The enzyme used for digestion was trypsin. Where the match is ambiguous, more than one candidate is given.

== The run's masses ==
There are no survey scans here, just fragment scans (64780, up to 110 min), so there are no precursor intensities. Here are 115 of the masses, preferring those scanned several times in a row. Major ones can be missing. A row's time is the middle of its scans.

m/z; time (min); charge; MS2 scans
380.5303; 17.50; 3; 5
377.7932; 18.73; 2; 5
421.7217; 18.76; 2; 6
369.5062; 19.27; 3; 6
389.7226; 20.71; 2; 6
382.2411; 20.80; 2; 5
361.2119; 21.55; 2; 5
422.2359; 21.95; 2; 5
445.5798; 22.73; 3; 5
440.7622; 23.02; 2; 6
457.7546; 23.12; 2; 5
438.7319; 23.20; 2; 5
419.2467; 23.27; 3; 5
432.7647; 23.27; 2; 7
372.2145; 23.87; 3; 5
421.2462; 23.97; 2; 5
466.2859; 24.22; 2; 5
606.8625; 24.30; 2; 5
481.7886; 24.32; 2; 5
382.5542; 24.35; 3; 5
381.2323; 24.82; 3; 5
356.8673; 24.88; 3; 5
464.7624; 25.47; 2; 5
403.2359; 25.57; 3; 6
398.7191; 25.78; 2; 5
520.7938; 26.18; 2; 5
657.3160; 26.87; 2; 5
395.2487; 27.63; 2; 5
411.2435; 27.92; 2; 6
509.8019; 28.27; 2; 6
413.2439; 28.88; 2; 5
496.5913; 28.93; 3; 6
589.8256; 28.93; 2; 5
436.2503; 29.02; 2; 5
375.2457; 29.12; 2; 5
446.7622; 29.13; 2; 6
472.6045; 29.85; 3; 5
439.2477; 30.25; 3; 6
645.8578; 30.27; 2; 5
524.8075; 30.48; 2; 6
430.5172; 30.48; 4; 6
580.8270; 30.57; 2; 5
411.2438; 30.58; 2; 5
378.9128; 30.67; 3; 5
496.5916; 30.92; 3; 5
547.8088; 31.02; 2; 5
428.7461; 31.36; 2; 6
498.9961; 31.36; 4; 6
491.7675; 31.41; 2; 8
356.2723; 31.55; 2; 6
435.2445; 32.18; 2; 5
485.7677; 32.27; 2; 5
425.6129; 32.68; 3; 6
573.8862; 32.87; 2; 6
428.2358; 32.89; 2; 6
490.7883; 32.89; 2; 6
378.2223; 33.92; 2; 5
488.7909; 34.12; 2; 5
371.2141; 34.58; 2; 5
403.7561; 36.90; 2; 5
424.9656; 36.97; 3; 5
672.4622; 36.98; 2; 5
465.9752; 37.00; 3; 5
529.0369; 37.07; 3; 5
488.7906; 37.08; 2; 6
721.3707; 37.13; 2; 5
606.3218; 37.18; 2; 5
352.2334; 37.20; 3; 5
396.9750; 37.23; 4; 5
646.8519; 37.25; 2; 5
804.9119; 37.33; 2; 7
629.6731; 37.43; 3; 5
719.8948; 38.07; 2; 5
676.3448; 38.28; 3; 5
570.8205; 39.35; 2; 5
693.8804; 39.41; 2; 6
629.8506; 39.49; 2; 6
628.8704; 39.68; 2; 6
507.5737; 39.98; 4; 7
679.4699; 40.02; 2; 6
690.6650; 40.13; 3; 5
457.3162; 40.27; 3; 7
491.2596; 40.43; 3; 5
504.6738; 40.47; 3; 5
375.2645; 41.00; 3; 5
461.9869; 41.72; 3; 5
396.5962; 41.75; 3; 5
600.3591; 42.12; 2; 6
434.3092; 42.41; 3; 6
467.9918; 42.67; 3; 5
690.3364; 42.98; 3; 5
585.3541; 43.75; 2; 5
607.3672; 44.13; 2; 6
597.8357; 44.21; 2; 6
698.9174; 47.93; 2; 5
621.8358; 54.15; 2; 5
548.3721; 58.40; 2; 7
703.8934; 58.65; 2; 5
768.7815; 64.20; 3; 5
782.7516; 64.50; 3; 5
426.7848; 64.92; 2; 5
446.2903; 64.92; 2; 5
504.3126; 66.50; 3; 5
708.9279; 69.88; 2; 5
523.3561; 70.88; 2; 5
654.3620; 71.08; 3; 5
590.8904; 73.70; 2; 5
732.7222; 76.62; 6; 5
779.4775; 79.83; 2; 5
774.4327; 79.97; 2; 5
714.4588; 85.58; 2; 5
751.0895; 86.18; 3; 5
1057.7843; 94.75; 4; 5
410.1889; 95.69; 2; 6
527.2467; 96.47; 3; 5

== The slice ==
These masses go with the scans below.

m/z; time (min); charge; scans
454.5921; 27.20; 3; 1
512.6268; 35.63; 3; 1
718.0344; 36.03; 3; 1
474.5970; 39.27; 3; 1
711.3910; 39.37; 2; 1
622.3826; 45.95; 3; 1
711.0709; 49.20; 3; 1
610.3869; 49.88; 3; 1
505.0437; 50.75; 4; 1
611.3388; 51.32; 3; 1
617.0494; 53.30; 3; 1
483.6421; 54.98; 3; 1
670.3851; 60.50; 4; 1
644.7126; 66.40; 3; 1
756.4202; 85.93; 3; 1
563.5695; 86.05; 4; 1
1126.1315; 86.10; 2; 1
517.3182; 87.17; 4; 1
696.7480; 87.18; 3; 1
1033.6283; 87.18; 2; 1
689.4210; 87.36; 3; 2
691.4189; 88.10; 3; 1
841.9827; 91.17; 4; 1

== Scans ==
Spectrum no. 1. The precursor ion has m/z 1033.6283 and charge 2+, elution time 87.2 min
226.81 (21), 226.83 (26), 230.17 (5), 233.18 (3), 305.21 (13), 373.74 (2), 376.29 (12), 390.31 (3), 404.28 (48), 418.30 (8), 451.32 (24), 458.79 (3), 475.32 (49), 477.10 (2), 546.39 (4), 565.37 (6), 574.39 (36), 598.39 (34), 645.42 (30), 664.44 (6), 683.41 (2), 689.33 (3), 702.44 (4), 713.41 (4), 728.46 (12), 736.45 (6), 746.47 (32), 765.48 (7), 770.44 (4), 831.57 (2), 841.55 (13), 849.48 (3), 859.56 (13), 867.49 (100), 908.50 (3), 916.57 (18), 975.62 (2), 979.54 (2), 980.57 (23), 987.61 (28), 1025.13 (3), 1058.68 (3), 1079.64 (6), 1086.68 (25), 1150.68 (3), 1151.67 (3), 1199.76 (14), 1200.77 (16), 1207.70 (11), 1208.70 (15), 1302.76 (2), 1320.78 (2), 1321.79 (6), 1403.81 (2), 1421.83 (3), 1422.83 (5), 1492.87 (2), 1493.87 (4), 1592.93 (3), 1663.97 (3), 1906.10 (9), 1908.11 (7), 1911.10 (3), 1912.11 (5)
What each peak is: 451.32 y1 +K(+304.21), 598.39 y2 +F, 713.41 y3 +D, 770.44 y4 +G, 867.49 y5 +P, 980.57 y6 +L, 1079.64 y7 +V, 1150.68 y8 +A, 1207.70 y9 +G, 1320.78 y10 +I, 1421.83 y11 +T, 1492.87 y12 +A, 404.28 b1 +(+304.21)-V, 475.32 b2 +A, 574.39 b3 +V, 645.42 b4 +A, 746.47 b5 +T, 859.56 b6 +I, 916.57 b7 +G, 987.61 b8 +A, 1086.68 b9 +V, 1199.76 b10 +L, 849.48 y5-H2O, 1403.81 y11-H2O, 728.46 b5-H2O, 841.55 b6-H2O, 376.29 a1, 546.39 a3, 1058.68 a9, 305.21 whole tag, 1151.67 y8 isotope, 1200.77 b10 isotope, 1208.70 y9 isotope, 1422.83 y11 isotope, 1493.87 y12 isotope
Putative peptide: (+304.21)-VAVATIGAVLPGDFK(+304.21)
Match confidence: almost certain, 99%

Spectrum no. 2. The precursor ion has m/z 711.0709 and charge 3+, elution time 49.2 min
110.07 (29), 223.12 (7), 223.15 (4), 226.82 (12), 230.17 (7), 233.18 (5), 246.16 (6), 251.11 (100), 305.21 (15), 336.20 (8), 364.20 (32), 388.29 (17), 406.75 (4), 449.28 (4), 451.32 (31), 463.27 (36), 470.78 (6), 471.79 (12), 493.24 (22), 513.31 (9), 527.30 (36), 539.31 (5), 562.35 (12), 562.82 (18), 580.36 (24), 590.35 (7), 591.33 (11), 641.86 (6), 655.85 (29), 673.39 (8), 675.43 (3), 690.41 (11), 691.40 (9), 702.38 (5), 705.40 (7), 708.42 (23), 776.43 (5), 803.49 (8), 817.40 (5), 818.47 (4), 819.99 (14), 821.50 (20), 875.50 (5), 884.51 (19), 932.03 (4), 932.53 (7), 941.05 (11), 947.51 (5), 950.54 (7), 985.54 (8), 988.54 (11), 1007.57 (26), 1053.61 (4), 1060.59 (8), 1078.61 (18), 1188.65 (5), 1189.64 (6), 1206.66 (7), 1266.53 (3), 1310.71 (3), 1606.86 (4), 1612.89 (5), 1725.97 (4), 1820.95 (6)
What each peak is: 451.32 y1 +K(+304.21), 580.36 y2 +E, 708.42 y3 +Q, 821.50 y4 +L, 950.54 y5 +E, 1007.57 y6 +G, 1078.61 y7 +A, 1206.66 y8 +Q, 819.99 y9++ +K(+304.21), 884.51 y10++ +E, 941.05 y11++ +I, 673.39 y12+++ +H, 251.11 b2 +(+42.01)-AH, 364.20 b3 +I, 493.24 b4 +E, 463.27 b5++ +K(+304.21), 1053.61 b6 +Q, 527.30 b6++, 562.82 b7++ +A, 591.33 b8++ +G, 1310.71 b9 +E, 655.85 b9++, 776.43 b11++ +LQ, 562.35 y2-H2O, 690.41 y3-H2O, 691.40 y3-NH3, 803.49 y4-H2O, 1060.59 y7-H2O, 1188.65 y8-H2O, 1189.64 y8-NH3, 875.50 y10-H2O++, 223.12 a2, 336.20 a3, 705.40 precursor-NH3+++, 675.43 int. IEK(+304.21), 110.07 Imm-H, 305.21 whole tag
Putative peptide: (+42.01)-AHIEK(+304.21)QAGELQEK(+304.21)
Match confidence: almost certain, 99%

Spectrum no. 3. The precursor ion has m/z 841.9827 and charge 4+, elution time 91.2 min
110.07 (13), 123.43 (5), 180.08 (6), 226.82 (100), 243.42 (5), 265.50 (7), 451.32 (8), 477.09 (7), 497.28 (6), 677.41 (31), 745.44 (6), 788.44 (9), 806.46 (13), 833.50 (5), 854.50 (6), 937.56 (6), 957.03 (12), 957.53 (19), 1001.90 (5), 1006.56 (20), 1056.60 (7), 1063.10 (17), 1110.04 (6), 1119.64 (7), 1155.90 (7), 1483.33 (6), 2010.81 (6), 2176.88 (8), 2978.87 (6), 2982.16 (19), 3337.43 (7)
What each peak is: 451.32 y1 +K(+304.21), 806.46 y4 +EPE, 1056.60 y6 +HL, 677.41 b4, 937.56 b6 +FL, 957.03 b15++, 1006.56 b16++ +V, 1063.10 b17++ +I, 1119.64 b18++ +L, 788.44 y4-H2O, 110.07 Imm-H, 957.53 b15++ isotope
Putative peptide: (+304.21)-SLATFLVNEHPQTVAVILAHLEPEK(+304.21)
Match confidence: highly likely, 90%

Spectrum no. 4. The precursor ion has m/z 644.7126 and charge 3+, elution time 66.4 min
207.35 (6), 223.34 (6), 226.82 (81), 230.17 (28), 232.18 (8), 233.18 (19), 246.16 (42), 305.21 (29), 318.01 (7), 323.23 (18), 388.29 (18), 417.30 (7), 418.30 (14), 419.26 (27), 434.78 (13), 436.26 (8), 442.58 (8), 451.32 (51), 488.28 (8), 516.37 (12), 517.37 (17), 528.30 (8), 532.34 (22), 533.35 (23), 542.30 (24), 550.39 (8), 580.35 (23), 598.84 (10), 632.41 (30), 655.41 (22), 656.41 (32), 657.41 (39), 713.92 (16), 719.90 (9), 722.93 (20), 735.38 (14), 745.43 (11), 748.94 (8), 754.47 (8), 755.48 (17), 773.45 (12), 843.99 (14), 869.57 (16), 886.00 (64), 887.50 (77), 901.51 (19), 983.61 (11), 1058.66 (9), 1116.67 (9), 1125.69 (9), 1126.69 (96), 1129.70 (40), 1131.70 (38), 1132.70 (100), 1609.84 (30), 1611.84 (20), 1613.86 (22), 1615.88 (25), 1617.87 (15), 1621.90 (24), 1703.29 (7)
What each peak is: 246.16 y2 +AR, 488.28 y4 +LE, 773.45 y7 +LTA, 901.51 y8 +Q, 748.94 y10++ +K(+304.21)Y, 436.26 b1 +(+304.21)-M, 434.78 b2++ +K(+304.21), 580.35 b4++ +YQ, 722.93 b7++ +LTA, 843.99 b9++ +LE, 542.30 y5-NH3, 713.92 b7-H2O++, 305.21 whole tag
Putative peptide: (+304.21)-MK(+304.21)YQLTALEAR
Match confidence: highly likely, 90%

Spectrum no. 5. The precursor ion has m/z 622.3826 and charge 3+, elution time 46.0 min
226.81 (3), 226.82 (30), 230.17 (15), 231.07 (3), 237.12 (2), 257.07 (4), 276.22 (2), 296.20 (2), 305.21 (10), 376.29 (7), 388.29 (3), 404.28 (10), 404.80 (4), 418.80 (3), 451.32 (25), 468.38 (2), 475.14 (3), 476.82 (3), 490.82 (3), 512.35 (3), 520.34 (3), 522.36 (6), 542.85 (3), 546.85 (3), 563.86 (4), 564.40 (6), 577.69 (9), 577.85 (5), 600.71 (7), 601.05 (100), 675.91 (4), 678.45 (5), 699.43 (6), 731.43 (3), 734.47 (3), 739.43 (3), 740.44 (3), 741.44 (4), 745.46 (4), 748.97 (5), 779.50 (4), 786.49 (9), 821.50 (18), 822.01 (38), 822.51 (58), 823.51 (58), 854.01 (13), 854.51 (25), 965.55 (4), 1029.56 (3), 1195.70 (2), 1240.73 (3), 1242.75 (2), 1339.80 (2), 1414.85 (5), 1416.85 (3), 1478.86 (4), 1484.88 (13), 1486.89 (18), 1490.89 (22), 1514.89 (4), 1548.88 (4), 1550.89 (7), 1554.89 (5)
What each peak is: 451.32 y1 +K(+304.21), 564.40 y2 +L, 1029.56 y7, 731.43 y8++ +K(+304.21), 404.28 b1 +(+304.21)-V, 418.80 b2++ +K(+304.21), 490.82 b4++ +GS, 577.85 b6++ +SS, 734.47 y4-CH4SO, 821.50 y5-CH4SO, 965.55 y7-CH4SO, 699.43 y8-CH4SO++, 376.29 a1, 601.05 precursor-CH4SO+++, 305.21 whole tag
Putative peptide: (+304.21)-VK(+304.21)GSSSM(+15.99)LK(+304.21)
Match confidence: highly likely, 90%

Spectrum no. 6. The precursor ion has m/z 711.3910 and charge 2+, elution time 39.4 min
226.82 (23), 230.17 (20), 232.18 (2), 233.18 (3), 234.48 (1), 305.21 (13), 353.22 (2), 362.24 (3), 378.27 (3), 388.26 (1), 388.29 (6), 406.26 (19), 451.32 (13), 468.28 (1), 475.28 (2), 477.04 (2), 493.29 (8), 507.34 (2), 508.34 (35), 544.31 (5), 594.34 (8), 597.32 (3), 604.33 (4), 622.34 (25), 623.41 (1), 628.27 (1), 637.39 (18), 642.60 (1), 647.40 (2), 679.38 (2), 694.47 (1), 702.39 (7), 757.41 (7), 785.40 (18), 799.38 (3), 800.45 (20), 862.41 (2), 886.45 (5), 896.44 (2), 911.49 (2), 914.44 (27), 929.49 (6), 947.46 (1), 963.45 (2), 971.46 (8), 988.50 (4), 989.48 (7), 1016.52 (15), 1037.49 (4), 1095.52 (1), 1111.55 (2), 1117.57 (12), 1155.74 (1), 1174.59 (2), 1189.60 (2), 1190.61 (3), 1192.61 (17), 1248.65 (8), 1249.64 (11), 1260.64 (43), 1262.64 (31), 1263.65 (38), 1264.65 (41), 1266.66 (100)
What each peak is: 451.32 y1 +K(+304.21), 508.34 y2 +G, 637.39 y3 +E, 800.45 y4 +Y, 929.49 y5 +E, 1016.52 y6 +S, 406.26 b1 +(+304.21)-T, 493.29 b2 +S, 622.34 b3 +E, 785.40 b4 +Y, 914.44 b5 +E, 971.46 b6 +G, 911.49 y5-H2O, 475.28 b2-H2O, 604.33 b3-H2O, 896.44 b5-H2O, 378.27 a1, 594.34 a3, 757.41 a4, 886.45 a5, 702.39 precursor-H2O++, 305.21 whole tag
Putative peptide: (+304.21)-TSEYEGK(+304.21)
Match confidence: almost certain, 99%

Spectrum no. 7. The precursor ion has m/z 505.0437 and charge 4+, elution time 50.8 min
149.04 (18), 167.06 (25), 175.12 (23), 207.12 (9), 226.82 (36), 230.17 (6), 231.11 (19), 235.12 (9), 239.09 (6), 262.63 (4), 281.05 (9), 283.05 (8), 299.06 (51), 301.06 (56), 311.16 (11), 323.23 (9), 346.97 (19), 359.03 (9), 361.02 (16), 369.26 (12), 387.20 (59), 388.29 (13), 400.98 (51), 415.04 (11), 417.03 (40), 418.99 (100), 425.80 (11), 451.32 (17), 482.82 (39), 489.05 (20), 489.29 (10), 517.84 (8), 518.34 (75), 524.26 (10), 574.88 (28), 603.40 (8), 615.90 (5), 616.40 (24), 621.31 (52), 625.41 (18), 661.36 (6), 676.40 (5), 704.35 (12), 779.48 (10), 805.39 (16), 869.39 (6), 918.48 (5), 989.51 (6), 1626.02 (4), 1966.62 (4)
What each peak is: 175.12 y1 +R, 387.20 y3 +PD, 524.26 y4 +H, 262.63 y4++, 621.31 y5 +P, 311.16 y5++, 869.39 y7 +TM(+15.99), 369.26 b1++ +(+304.21)-K(+304.21), 425.80 b2++ +L, 482.82 b3++ +N, 518.34 b4++ +A, 574.88 b5++ +L, 625.41 b6++ +T, 704.35 y6-CH4SO, 805.39 y7-CH4SO, 918.48 y8-CH4SO, 989.51 y9-CH4SO, 616.40 b6-H2O++, 489.05 precursor-CH4SO++++, 489.29 precursor-CH4SO++++ isotope
Putative peptide: (+304.21)-K(+304.21)LNALTM(+15.99)PHPDR
Match confidence: almost certain, 99%

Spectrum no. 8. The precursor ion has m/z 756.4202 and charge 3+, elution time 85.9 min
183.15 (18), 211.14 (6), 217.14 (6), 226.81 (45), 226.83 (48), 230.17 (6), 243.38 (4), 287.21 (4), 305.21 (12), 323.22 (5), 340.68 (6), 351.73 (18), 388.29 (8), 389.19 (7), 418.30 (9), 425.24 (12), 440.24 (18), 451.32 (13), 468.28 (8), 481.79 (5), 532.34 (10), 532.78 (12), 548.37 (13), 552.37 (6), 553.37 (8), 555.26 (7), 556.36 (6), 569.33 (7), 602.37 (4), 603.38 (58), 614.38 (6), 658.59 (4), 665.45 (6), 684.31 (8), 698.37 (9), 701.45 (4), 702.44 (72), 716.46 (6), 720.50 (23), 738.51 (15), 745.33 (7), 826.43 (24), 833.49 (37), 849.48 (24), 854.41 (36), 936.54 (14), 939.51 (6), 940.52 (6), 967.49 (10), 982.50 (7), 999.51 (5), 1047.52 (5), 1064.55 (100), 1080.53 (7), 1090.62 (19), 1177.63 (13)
What each peak is: 440.24 y3 +QHR, 555.26 y4 +D, 854.41 y7 +GLE, 967.49 y8 +I, 1064.55 y9 +P, 532.78 y9++, 1177.63 y10 +I, 418.30 b1 +(+304.21)-L, 532.34 b2 +N, 603.38 b3 +A, 702.44 b4 +V, 849.48 b5 +M(+15.99), 1090.62 b7 +IQ, 1047.52 y9-NH3, 183.15 int. IP-CO, 211.14 int. IP, 389.19 int. M(+15.99)IQ, 305.21 whole tag
Putative peptide: (+304.21)-LNAVM(+15.99)IQIPIGLEDQHR
Match confidence: almost certain, 99%

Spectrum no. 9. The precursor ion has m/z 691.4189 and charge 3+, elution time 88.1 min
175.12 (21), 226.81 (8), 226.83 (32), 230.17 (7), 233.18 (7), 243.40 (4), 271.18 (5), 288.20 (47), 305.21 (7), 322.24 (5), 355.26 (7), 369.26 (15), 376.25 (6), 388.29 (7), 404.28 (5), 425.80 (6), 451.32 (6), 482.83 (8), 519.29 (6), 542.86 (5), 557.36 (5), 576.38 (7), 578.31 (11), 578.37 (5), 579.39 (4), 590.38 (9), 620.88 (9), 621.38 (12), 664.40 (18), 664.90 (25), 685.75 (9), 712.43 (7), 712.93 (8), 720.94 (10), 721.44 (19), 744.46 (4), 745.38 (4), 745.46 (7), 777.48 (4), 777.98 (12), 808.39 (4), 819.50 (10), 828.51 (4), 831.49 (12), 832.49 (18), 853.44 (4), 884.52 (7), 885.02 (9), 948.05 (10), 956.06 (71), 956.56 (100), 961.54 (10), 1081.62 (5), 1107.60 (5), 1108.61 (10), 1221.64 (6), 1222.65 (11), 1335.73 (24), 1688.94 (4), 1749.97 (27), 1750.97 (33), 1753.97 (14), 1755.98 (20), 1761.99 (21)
What each peak is: 175.12 y1 +R, 288.20 y2 +L, 744.46 y6, 831.49 y7 +S, 1107.60 y9 +FE, 1221.64 y10 +N, 369.26 b1++ +(+304.21)-K(+304.21), 425.80 b2++ +L, 482.83 b3++ +N, 620.88 b5++ +FE, 664.40 b6++ +S, 720.94 b7++ +I, 777.48 b8++ +L, 271.18 y2-NH3, 712.43 b7-NH3++, 819.50 b9-NH3++, 305.21 whole tag, 621.38 b5++ isotope, 664.90 b6++ isotope, 712.93 b7-NH3++ isotope, 721.44 b7++ isotope, 745.46 y6 isotope, 777.98 b8++ isotope, 832.49 y7 isotope, 1108.61 y9 isotope, 1222.65 y10 isotope
Putative peptide: (+304.21)-K(+304.21)LNFESILTELR via the M+1 peak
Match confidence: almost certain, 99%

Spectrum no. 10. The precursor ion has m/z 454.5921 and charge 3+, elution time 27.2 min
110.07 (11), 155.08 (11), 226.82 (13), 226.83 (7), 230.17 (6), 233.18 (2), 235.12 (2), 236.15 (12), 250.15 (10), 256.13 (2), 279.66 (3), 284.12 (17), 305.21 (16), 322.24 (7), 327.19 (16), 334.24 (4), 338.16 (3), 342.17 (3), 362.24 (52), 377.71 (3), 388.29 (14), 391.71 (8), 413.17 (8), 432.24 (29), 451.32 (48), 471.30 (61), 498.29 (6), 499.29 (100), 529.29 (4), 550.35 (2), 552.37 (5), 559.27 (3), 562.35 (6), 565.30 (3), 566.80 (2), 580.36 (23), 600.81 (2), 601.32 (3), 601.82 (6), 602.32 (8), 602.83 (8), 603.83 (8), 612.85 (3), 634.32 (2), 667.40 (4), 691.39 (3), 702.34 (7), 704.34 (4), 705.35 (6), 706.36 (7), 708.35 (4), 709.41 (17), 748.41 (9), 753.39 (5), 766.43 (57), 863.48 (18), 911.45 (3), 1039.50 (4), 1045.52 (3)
What each peak is: 451.32 y1 +K(+304.21), 580.36 y2 +E, 709.41 y3 +E, 766.43 y4 +G, 863.48 y5 +P, 432.24 y5++, 362.24 b1 +(+304.21)-G, 499.29 b2 +H, 250.15 b2++, 327.19 b4++ +PG, 391.71 b5++ +E, 911.45 b6 +E, 562.35 y2-H2O, 691.39 y3-H2O, 748.41 y4-H2O, 334.24 a1, 471.30 a2, 155.08 int. PG, 235.12 int. HP, 284.12 int. PGE, 413.17 int. PGEE, 110.07 Imm-H, 305.21 whole tag
Putative peptide: (+304.21)-GHPGEEK(+304.21)
Match confidence: almost certain, 99%

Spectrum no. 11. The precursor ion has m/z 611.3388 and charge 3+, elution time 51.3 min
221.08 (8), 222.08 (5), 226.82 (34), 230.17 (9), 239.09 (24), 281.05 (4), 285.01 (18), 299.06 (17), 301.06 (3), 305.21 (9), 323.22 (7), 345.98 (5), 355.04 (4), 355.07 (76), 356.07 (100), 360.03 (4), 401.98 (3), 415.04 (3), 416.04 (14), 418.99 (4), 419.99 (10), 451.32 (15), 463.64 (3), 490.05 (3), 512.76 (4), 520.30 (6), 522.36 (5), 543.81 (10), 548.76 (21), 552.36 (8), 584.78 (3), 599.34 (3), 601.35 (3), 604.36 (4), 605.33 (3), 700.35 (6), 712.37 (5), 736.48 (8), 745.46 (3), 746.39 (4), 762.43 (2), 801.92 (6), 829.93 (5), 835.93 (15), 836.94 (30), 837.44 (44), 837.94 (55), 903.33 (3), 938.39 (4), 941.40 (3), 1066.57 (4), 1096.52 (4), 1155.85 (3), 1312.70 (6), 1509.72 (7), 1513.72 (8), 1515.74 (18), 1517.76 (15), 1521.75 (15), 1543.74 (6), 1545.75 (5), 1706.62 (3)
What each peak is: 451.32 y1 +K(+304.21), 552.36 y2 +T, 736.48 y4 +AI, 543.81 y7++ +VND(+21.98), 1312.70 y9 +PE, 520.30 b2 +(+304.21)-SQ, 746.39 b4 +PE, 1096.52 b7 +VND(+21.98), 712.37 y10-NH3++, 599.34 b3-H2O, 605.33 precursor-H2O+++, 305.21 whole tag
Putative peptide: (+304.21)-SQPEVNDAITK(+304.21) + a sodium ion in place of a proton (+21.982 Da) (site open)
Match confidence: about even, 40%

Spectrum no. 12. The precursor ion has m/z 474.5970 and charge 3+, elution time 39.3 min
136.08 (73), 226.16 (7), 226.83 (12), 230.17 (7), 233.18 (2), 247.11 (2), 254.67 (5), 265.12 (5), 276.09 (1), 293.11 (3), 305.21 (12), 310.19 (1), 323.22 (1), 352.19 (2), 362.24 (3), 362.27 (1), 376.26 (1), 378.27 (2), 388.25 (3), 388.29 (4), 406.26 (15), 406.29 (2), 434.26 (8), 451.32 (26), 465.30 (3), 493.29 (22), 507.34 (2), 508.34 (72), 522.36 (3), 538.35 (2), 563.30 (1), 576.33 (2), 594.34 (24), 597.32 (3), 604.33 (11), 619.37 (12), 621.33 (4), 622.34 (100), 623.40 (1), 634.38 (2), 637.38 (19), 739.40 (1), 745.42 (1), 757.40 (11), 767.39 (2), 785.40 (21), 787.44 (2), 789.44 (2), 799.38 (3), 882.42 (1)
Same neutral mass as scan 6, in a different charge state and at about the same time. Shared peaks include scan 6's b1, b2, b3, b4, y1, y2 and y3.
What each peak is: 451.32 y1 +K(+304.21), 226.16 y1++, 508.34 y2 +G, 254.67 y2++, 637.38 y3 +E, 406.26 b1 +(+304.21)-T, 493.29 b2 +S, 622.34 b3 +E, 785.40 b4 +Y, 619.37 y3-H2O, 310.19 y3-H2O++, 604.33 b3-H2O, 767.39 b4-H2O, 378.27 a1, 465.30 a2, 594.34 a3, 757.40 a4, 265.12 int. EY-CO, 293.11 int. EY, 136.08 Imm-Y, 305.21 whole tag
Putative peptide: (+304.21)-TSEYEGK(+304.21)
Match confidence: almost certain, 98%

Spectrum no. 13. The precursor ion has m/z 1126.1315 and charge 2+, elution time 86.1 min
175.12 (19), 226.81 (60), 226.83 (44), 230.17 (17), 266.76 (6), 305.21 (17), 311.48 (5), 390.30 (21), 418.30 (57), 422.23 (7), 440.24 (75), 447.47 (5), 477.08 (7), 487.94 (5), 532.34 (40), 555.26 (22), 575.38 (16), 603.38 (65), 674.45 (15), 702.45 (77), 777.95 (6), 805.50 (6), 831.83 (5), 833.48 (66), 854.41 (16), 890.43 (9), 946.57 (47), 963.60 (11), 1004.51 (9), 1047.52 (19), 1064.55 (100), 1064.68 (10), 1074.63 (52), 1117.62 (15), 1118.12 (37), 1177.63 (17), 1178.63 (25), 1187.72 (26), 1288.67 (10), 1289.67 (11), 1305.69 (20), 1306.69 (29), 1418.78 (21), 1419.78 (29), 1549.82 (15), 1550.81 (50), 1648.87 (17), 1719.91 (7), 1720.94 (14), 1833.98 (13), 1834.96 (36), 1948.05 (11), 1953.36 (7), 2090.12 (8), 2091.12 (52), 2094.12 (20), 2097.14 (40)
Compared with scan 8, this peptide measures about 15.99 Da lighter. Shared peaks include that scan's b2, b3, b4, y3, y4, y7, y9 and y10. Moved by the same mass: that scan's b5 to 833.48, b7 to 1074.63.
What each peak is: 175.12 y1 +R, 440.24 y3 +QH, 555.26 y4 +D, 854.41 y7 +GLE, 1064.55 y9 +PI, 1177.63 y10 +I, 1305.69 y11 +Q, 1418.78 y12 +I, 1549.82 y13 +M, 1648.87 y14 +V, 1719.91 y15 +A, 1833.98 y16 +N, 418.30 b1 +(+304.21)-L, 532.34 b2 +N, 603.38 b3 +A, 702.45 b4 +V, 833.48 b5 +M, 946.57 b6 +I, 1074.63 b7 +Q, 1187.72 b8 +I, 422.23 y3-H2O, 1047.52 y9-NH3, 1288.67 y11-NH3, 390.30 a1, 575.38 a3, 674.45 a4, 805.50 a5, 1117.62 precursor-NH3++, 305.21 whole tag, 1118.12 precursor-NH3++ isotope, 1289.67 y11-NH3 isotope, 1306.69 y11 isotope, 1419.78 y12 isotope
Putative peptide: (+304.21)-LNAVMIQIPIGLEDQHR
Match confidence: almost certain, 99%

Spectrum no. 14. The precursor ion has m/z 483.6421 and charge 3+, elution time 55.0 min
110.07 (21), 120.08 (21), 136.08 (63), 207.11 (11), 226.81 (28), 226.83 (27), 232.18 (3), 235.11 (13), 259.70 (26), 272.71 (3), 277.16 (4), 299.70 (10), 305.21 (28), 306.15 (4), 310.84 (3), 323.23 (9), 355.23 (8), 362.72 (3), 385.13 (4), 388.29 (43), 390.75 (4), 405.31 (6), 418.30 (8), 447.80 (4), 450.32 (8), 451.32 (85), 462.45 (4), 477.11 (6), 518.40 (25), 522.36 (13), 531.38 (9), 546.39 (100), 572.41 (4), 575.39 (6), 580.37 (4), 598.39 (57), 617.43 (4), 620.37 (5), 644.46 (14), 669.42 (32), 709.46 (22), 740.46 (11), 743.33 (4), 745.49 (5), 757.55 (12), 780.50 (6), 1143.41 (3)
What each peak is: 451.32 y1 +K(+304.21), 598.39 y2 +F, 299.70 y2++, 669.42 y3 +A, 740.46 y4 +A, 546.39 b2 +K(+304.21)I, 709.46 b3 +Y, 355.23 b3++, 780.50 b4 +A, 390.75 b4++, 405.31 a1, 518.40 a2, 207.11 int. YA-CO, 235.11 int. YA, 277.16 int. IY, 306.15 int. YAA, 120.08 Imm-F, 136.08 Imm-Y, 305.21 whole tag
Putative peptide: K(+304.21)IYAAFK(+304.21)
Match confidence: more likely than not, 70%

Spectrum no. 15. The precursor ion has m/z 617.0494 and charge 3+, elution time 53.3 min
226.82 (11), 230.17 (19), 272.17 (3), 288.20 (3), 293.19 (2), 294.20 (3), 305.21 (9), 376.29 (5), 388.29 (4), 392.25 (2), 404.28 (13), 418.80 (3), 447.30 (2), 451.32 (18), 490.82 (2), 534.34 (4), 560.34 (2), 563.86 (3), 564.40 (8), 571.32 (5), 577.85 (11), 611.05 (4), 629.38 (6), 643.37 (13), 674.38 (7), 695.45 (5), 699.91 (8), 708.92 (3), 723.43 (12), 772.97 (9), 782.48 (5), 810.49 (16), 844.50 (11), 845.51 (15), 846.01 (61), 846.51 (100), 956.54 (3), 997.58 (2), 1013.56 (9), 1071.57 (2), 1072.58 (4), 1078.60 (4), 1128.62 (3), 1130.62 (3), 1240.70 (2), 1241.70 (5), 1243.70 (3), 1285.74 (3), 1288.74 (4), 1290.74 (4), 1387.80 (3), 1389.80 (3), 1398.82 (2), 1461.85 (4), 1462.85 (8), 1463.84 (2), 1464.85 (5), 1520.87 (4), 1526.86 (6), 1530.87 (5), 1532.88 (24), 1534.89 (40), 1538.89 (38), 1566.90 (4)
Against scan 5, the neutral mass is about 16.00 Da lighter. Shared peaks include scan 5's b1, b2++, b4++, b6++, y1 and y2. Shifted by that mass, divided by the ion's charge: scan 5's y7 to 1013.56, y8++ to 723.43.
What each peak is: 451.32 y1 +K(+304.21), 564.40 y2 +L, 695.45 y3 +M, 782.48 y4 +S, 956.54 y6 +SS, 1013.56 y7 +G, 723.43 y8++ +K(+304.21), 404.28 b1 +(+304.21)-V, 418.80 b2++ +K(+304.21), 447.30 b3++ +G, 490.82 b4++ +S, 534.34 b5++ +S, 577.85 b6++ +S, 1285.74 b7 +M, 643.37 b7++, 1398.82 b8 +L, 699.91 b8++, 376.29 a1, 611.05 precursor-H2O+++, 305.21 whole tag
Putative peptide: (+304.21)-VK(+304.21)GSSSMLK(+304.21)
Match confidence: almost certain, 99%

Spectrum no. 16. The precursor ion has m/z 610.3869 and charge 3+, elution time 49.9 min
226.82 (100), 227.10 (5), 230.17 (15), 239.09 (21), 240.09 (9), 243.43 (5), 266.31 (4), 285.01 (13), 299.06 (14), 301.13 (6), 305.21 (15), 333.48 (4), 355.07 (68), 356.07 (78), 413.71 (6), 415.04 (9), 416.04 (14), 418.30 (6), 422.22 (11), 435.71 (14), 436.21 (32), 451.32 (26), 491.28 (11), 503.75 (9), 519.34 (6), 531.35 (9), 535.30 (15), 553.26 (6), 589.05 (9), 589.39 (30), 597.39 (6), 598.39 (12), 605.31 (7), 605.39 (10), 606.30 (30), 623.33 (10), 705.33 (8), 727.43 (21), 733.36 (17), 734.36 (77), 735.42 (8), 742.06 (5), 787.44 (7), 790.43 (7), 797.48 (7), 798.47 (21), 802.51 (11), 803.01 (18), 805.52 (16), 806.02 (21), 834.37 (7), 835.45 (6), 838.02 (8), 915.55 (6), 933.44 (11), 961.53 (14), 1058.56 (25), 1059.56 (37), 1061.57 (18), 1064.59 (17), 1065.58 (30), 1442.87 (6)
What each peak is: none made
Putative peptide: unidentified
Some peaks fit a peptide that may have been co-isolated: (+304.21)-ADDQHYAEFK(+304.21)/3 at m/z 611.32, with 451.32 y1, 491.28 b2, 598.39 y2, 606.30 b3, 727.43 y3, 734.36 b4, 798.47 y4, 961.53 y5

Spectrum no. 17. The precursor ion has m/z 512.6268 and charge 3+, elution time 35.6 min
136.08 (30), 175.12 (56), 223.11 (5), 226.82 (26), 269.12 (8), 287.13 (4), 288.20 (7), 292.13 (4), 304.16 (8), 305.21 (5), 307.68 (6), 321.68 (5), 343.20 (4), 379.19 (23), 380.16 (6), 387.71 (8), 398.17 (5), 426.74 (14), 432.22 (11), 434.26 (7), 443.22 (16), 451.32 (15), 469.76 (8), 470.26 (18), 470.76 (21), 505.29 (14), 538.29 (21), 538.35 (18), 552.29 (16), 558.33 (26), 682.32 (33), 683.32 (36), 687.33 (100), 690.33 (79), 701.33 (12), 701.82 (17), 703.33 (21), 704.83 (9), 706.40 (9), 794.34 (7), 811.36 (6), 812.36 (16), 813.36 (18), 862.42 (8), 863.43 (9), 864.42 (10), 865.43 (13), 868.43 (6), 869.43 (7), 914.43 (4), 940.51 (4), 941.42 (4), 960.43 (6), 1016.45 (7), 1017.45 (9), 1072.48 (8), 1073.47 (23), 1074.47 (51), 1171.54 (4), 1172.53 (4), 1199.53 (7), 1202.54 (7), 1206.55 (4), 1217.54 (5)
What each peak is: 451.32 y1 +K(+304.21), 538.35 y2 +S, 434.26 b1 +(+304.21)-E, 505.29 b2 +A, 321.68 b3++ +H, 379.19 b4++ +D, 443.22 b5++ +Q, 305.21 whole tag
Putative peptide: (+304.21)-EAHDQISK(+304.21)
Match confidence: highly likely, 90%

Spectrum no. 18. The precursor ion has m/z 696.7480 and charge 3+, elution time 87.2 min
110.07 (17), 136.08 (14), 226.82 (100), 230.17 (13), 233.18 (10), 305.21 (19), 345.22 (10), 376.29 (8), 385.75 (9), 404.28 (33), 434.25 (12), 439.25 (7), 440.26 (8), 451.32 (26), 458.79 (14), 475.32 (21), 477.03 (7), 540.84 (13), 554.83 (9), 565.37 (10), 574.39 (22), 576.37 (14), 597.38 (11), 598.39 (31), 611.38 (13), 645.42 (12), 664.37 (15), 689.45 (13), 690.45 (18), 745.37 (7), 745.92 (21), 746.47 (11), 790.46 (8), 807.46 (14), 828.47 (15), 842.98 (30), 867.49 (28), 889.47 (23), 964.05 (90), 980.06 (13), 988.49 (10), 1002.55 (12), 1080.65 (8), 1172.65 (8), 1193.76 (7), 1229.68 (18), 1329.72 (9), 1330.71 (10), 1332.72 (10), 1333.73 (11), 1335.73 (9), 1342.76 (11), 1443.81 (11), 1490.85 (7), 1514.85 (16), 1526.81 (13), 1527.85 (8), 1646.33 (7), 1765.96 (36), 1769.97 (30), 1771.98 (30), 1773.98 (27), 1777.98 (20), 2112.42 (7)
Relative to scan 1, the neutral mass is about 21.98 Da heavier. Recurring here: that scan's b1, b2, b3, b4, b5, y1 and y2. Shifted by that mass: scan 1's y5 to 889.47, y6 to 1002.55, y8 to 1172.65, y9 to 1229.68, y10 to 1342.76.
What each peak is: 451.32 y1 +K(+304.21), 598.39 y2 +F, 889.47 y5 +PGD(+21.98), 1002.55 y6 +L, 1172.65 y8 +AV, 1229.68 y9 +G, 1342.76 y10 +I, 1443.81 y11 +T, 1514.85 y12 +A, 807.46 y13++ +V, 842.98 y14++ +A, 404.28 b1 +(+304.21)-V, 475.32 b2 +A, 574.39 b3 +V, 645.42 b4 +A, 746.47 b5 +T, 1490.85 b13, 376.29 a1, 305.21 whole tag
Putative peptide: (+304.21)-VAVATIGAVLPGDFK(+304.21) with a sodium ion in place of a proton (+21.982 Da); the site is not settled
Match confidence: highly likely, 90%

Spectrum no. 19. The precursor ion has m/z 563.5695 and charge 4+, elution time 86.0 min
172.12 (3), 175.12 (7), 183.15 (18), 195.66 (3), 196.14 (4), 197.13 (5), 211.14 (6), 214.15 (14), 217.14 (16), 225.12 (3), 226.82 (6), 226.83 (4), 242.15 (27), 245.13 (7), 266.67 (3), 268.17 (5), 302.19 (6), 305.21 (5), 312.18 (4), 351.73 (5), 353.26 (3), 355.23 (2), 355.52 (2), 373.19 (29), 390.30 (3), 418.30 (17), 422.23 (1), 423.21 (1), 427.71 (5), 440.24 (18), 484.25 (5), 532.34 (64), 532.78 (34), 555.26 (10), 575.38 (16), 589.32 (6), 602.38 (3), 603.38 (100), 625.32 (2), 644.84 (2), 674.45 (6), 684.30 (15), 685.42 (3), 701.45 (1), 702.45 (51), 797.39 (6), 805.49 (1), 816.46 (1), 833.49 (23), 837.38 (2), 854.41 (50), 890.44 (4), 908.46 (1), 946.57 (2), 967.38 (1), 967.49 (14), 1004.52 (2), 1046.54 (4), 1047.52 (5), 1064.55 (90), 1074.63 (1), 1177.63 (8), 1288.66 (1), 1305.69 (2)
The same neutral mass as scan 13, in a different charge state and at about the same time. Shared peaks include that scan's b7, y1, y3, y4, y7, y9, y10 and y11.
What each peak is: 175.12 y1 +R, 312.18 y2 +H, 440.24 y3 +Q, 555.26 y4 +D, 684.30 y5 +E, 797.39 y6 +L, 854.41 y7 +G, 427.71 y7++, 967.49 y8 +I, 484.25 y8++, 1064.55 y9 +P, 532.78 y9++, 355.52 y9+++, 1177.63 y10 +I, 589.32 y10++, 1305.69 y11 +Q, 418.30 b1 +(+304.21)-L, 532.34 b2 +N, 603.38 b3 +A, 702.45 b4 +V, 833.49 b5 +M, 946.57 b6 +I, 1074.63 b7 +Q, 422.23 y3-H2O, 423.21 y3-NH3, 837.38 y7-NH3, 1046.54 y9-H2O, 1047.52 y9-NH3, 1288.66 y11-NH3, 644.84 y11-NH3++, 685.42 b4-NH3, 816.46 b5-NH3, 390.30 a1, 575.38 a3, 674.45 a4, 805.49 a5, 183.15 int. IP-CO, 211.14 int. IP, 214.15 int. IQ-CO, 217.14 int. MI-CO, 242.15 int. IQ, 245.13 int. MI, 268.17 int. PIG, 355.23 int. IQI, 373.19 int. MIQ, 625.32 int. PIGLED, 305.21 whole tag
Putative peptide: (+304.21)-LNAVMIQIPIGLEDQHR
Match confidence: almost certain, 99%

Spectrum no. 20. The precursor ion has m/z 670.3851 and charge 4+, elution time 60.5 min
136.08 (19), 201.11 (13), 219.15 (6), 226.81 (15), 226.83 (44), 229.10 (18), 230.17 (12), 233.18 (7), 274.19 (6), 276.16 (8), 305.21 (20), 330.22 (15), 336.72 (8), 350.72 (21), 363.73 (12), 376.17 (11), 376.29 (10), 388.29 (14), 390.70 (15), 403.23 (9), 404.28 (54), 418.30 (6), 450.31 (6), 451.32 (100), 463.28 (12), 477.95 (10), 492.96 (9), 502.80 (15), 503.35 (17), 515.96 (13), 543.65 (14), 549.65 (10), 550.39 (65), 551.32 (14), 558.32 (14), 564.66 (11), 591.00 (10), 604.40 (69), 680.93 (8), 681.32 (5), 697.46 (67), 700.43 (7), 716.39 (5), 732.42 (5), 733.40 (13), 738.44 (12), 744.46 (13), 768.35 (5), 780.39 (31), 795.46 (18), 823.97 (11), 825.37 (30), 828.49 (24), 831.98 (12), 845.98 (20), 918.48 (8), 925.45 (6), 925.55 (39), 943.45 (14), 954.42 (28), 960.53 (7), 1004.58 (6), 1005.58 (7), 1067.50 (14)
What each peak is: none made
Putative peptide: not identified
Some peaks fit a peptide that may have been co-isolated: (+304.21)-VM(+15.99)NDYLEGSYDEVR/3 at m/z 670.65, with 274.19 y2, 403.23 y3, 551.32 b2, 681.32 y5, 768.35 y6, 780.39 b4, 825.37 y7, 943.45 b5, 954.42 y8, 1067.50 y9

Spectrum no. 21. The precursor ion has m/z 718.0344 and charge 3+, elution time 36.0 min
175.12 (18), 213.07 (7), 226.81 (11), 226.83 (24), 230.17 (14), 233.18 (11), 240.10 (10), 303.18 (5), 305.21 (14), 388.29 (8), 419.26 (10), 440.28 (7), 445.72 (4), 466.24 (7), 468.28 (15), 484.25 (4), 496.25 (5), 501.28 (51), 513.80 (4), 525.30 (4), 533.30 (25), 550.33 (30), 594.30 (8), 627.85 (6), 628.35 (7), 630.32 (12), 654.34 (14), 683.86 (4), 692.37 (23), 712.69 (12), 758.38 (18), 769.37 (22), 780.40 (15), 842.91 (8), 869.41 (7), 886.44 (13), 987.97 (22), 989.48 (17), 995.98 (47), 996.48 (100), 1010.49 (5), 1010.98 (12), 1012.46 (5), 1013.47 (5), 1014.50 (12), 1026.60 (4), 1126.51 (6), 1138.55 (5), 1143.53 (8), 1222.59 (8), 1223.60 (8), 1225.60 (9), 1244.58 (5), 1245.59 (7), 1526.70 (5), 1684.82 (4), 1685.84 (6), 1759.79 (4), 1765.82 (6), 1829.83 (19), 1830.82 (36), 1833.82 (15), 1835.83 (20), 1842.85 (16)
What each peak is: 175.12 y1 +R, 303.18 y2 +Q, 466.24 y3 +Y, 594.30 y4 +Q, 1026.60 y5 +K(+304.21), 513.80 y5++, 627.85 y7++ +NN, 692.37 y8++ +E, 1684.82 y11 +GED, 842.91 y11++, 468.28 b1 +(+304.21)-Y, 525.30 b2 +G, 654.34 b3 +E, 769.37 b4 +D, 1012.46 b6 +EN, 683.86 y8-NH3++, 440.28 a1, 305.21 whole tag, 628.35 y7++ isotope, 1013.47 b6 isotope, 1685.84 y11 isotope
Putative peptide: (+304.21)-YGEDENNK(+304.21)QYQR
Match confidence: almost certain, 99%

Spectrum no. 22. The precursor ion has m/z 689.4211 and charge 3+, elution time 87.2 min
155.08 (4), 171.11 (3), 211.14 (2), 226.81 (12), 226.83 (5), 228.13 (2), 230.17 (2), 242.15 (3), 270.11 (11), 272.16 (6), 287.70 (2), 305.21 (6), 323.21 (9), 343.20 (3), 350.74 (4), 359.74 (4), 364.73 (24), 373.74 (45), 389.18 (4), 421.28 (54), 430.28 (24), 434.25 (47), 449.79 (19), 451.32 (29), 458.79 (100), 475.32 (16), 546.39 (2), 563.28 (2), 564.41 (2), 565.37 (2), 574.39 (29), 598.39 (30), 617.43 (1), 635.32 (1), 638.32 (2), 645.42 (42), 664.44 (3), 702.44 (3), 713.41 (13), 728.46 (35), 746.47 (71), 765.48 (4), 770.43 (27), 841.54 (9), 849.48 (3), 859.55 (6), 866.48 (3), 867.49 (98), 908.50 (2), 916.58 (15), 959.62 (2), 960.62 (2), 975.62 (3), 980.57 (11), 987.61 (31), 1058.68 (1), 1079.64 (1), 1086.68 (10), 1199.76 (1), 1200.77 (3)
Same neutral mass as scan 1, at another charge and at about the same time. Recurring here: that scan's b10, y1, y2, y3, y4, y5, y6 and y7.
What each peak is: 451.32 y1 +K(+304.21), 598.39 y2 +F, 713.41 y3 +D, 770.43 y4 +G, 867.49 y5 +P, 434.25 y5++, 980.57 y6 +L, 1079.64 y7 +V, 475.32 b2 +(+304.21)-VA, 574.39 b3 +V, 645.42 b4 +A, 746.47 b5 +T, 859.55 b6 +I, 916.58 b7 +G, 987.61 b8 +A, 1086.68 b9 +V, 1199.76 b10 +L, 849.48 y5-H2O, 728.46 b5-H2O, 841.54 b6-H2O, 546.39 a3, 617.43 a4, 959.62 a8, 1058.68 a9, 155.08 int. PG, 171.11 int. AV, 211.14 int. LP, 228.13 int. GAV, 242.15 int. AVA, 270.11 int. PGD, 272.16 int. VAT, 343.20 int. AVAT, 305.21 whole tag
Putative peptide: (+304.21)-VAVATIGAVLPGDFK(+304.21)
Match confidence: almost certain, 99%

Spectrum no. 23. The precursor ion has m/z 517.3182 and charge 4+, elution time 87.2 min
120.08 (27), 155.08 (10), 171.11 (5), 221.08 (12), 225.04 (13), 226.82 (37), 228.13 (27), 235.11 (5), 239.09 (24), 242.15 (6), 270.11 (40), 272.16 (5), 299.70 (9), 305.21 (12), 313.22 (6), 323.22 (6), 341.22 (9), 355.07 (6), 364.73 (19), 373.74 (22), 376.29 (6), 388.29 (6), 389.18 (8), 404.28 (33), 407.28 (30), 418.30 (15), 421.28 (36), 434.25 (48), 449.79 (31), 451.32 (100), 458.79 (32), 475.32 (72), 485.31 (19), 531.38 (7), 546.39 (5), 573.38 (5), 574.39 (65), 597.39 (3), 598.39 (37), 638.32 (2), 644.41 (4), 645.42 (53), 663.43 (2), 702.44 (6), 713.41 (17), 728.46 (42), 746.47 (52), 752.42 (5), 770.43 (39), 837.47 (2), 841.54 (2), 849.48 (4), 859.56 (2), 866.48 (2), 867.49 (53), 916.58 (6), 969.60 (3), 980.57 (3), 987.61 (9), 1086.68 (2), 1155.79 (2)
The same neutral mass as scan 1, in a different charge state and at about the same time. Recurring here: that scan's b8, b9, y1, y2, y3, y4, y5 and y6.
What each peak is: 451.32 y1 +K(+304.21), 598.39 y2 +F, 299.70 y2++, 713.41 y3 +D, 770.43 y4 +G, 867.49 y5 +P, 434.25 y5++, 980.57 y6 +L, 404.28 b1 +(+304.21)-V, 475.32 b2 +A, 574.39 b3 +V, 645.42 b4 +A, 746.47 b5 +T, 859.56 b6 +I, 916.58 b7 +G, 987.61 b8 +A, 1086.68 b9 +V, 752.42 y4-H2O, 849.48 y5-H2O, 728.46 b5-H2O, 841.54 b6-H2O, 969.60 b8-H2O, 376.29 a1, 546.39 a3, 155.08 int. PG, 171.11 int. AV, 228.13 int. GAV, 242.15 int. AVA, 270.11 int. PGD, 272.16 int. VAT, 341.22 int. IGAV, 120.08 Imm-F, 305.21 whole tag
Putative peptide: (+304.21)-VAVATIGAVLPGDFK(+304.21)
Match confidence: almost certain, 99%

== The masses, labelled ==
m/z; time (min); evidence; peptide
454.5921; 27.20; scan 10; (+304.21)-GHPGEEK(+304.21)
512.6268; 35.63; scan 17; (+304.21)-EAHDQISK(+304.21)
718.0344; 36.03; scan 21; (+304.21)-YGEDENNK(+304.21)QYQR
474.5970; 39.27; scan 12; (+304.21)-TSEYEGK(+304.21)
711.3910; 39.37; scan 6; (+304.21)-TSEYEGK(+304.21)
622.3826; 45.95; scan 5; (+304.21)-VK(+304.21)GSSSM(+15.99)LK(+304.21)
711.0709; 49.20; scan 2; (+42.01)-AHIEK(+304.21)QAGELQEK(+304.21)
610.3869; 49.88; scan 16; unknown
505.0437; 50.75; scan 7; (+304.21)-K(+304.21)LNALTM(+15.99)PHPDR
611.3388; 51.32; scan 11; (+304.21)-SQPEVNDAITK(+304.21), carrying a sodium ion in place of a proton (+21.982 Da) at an undetermined site (only a guess)
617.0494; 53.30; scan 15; (+304.21)-VK(+304.21)GSSSMLK(+304.21)
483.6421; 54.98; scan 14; K(+304.21)IYAAFK(+304.21) (uncertain)
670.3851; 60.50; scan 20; unknown
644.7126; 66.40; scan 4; (+304.21)-MK(+304.21)YQLTALEAR
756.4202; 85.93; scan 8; (+304.21)-LNAVM(+15.99)IQIPIGLEDQHR
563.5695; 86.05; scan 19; (+304.21)-LNAVMIQIPIGLEDQHR
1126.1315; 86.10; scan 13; (+304.21)-LNAVMIQIPIGLEDQHR
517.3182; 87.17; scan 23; (+304.21)-VAVATIGAVLPGDFK(+304.21)
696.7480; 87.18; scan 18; (+304.21)-VAVATIGAVLPGDFK(+304.21) and a sodium ion in place of a proton (+21.982 Da), position not fixed by the fragments
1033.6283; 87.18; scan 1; (+304.21)-VAVATIGAVLPGDFK(+304.21)
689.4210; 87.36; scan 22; (+304.21)-VAVATIGAVLPGDFK(+304.21)
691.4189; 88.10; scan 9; (+304.21)-K(+304.21)LNFESILTELR via the M+1 peak
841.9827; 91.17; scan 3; (+304.21)-SLATFLVNEHPQTVAVILAHLEPEK(+304.21)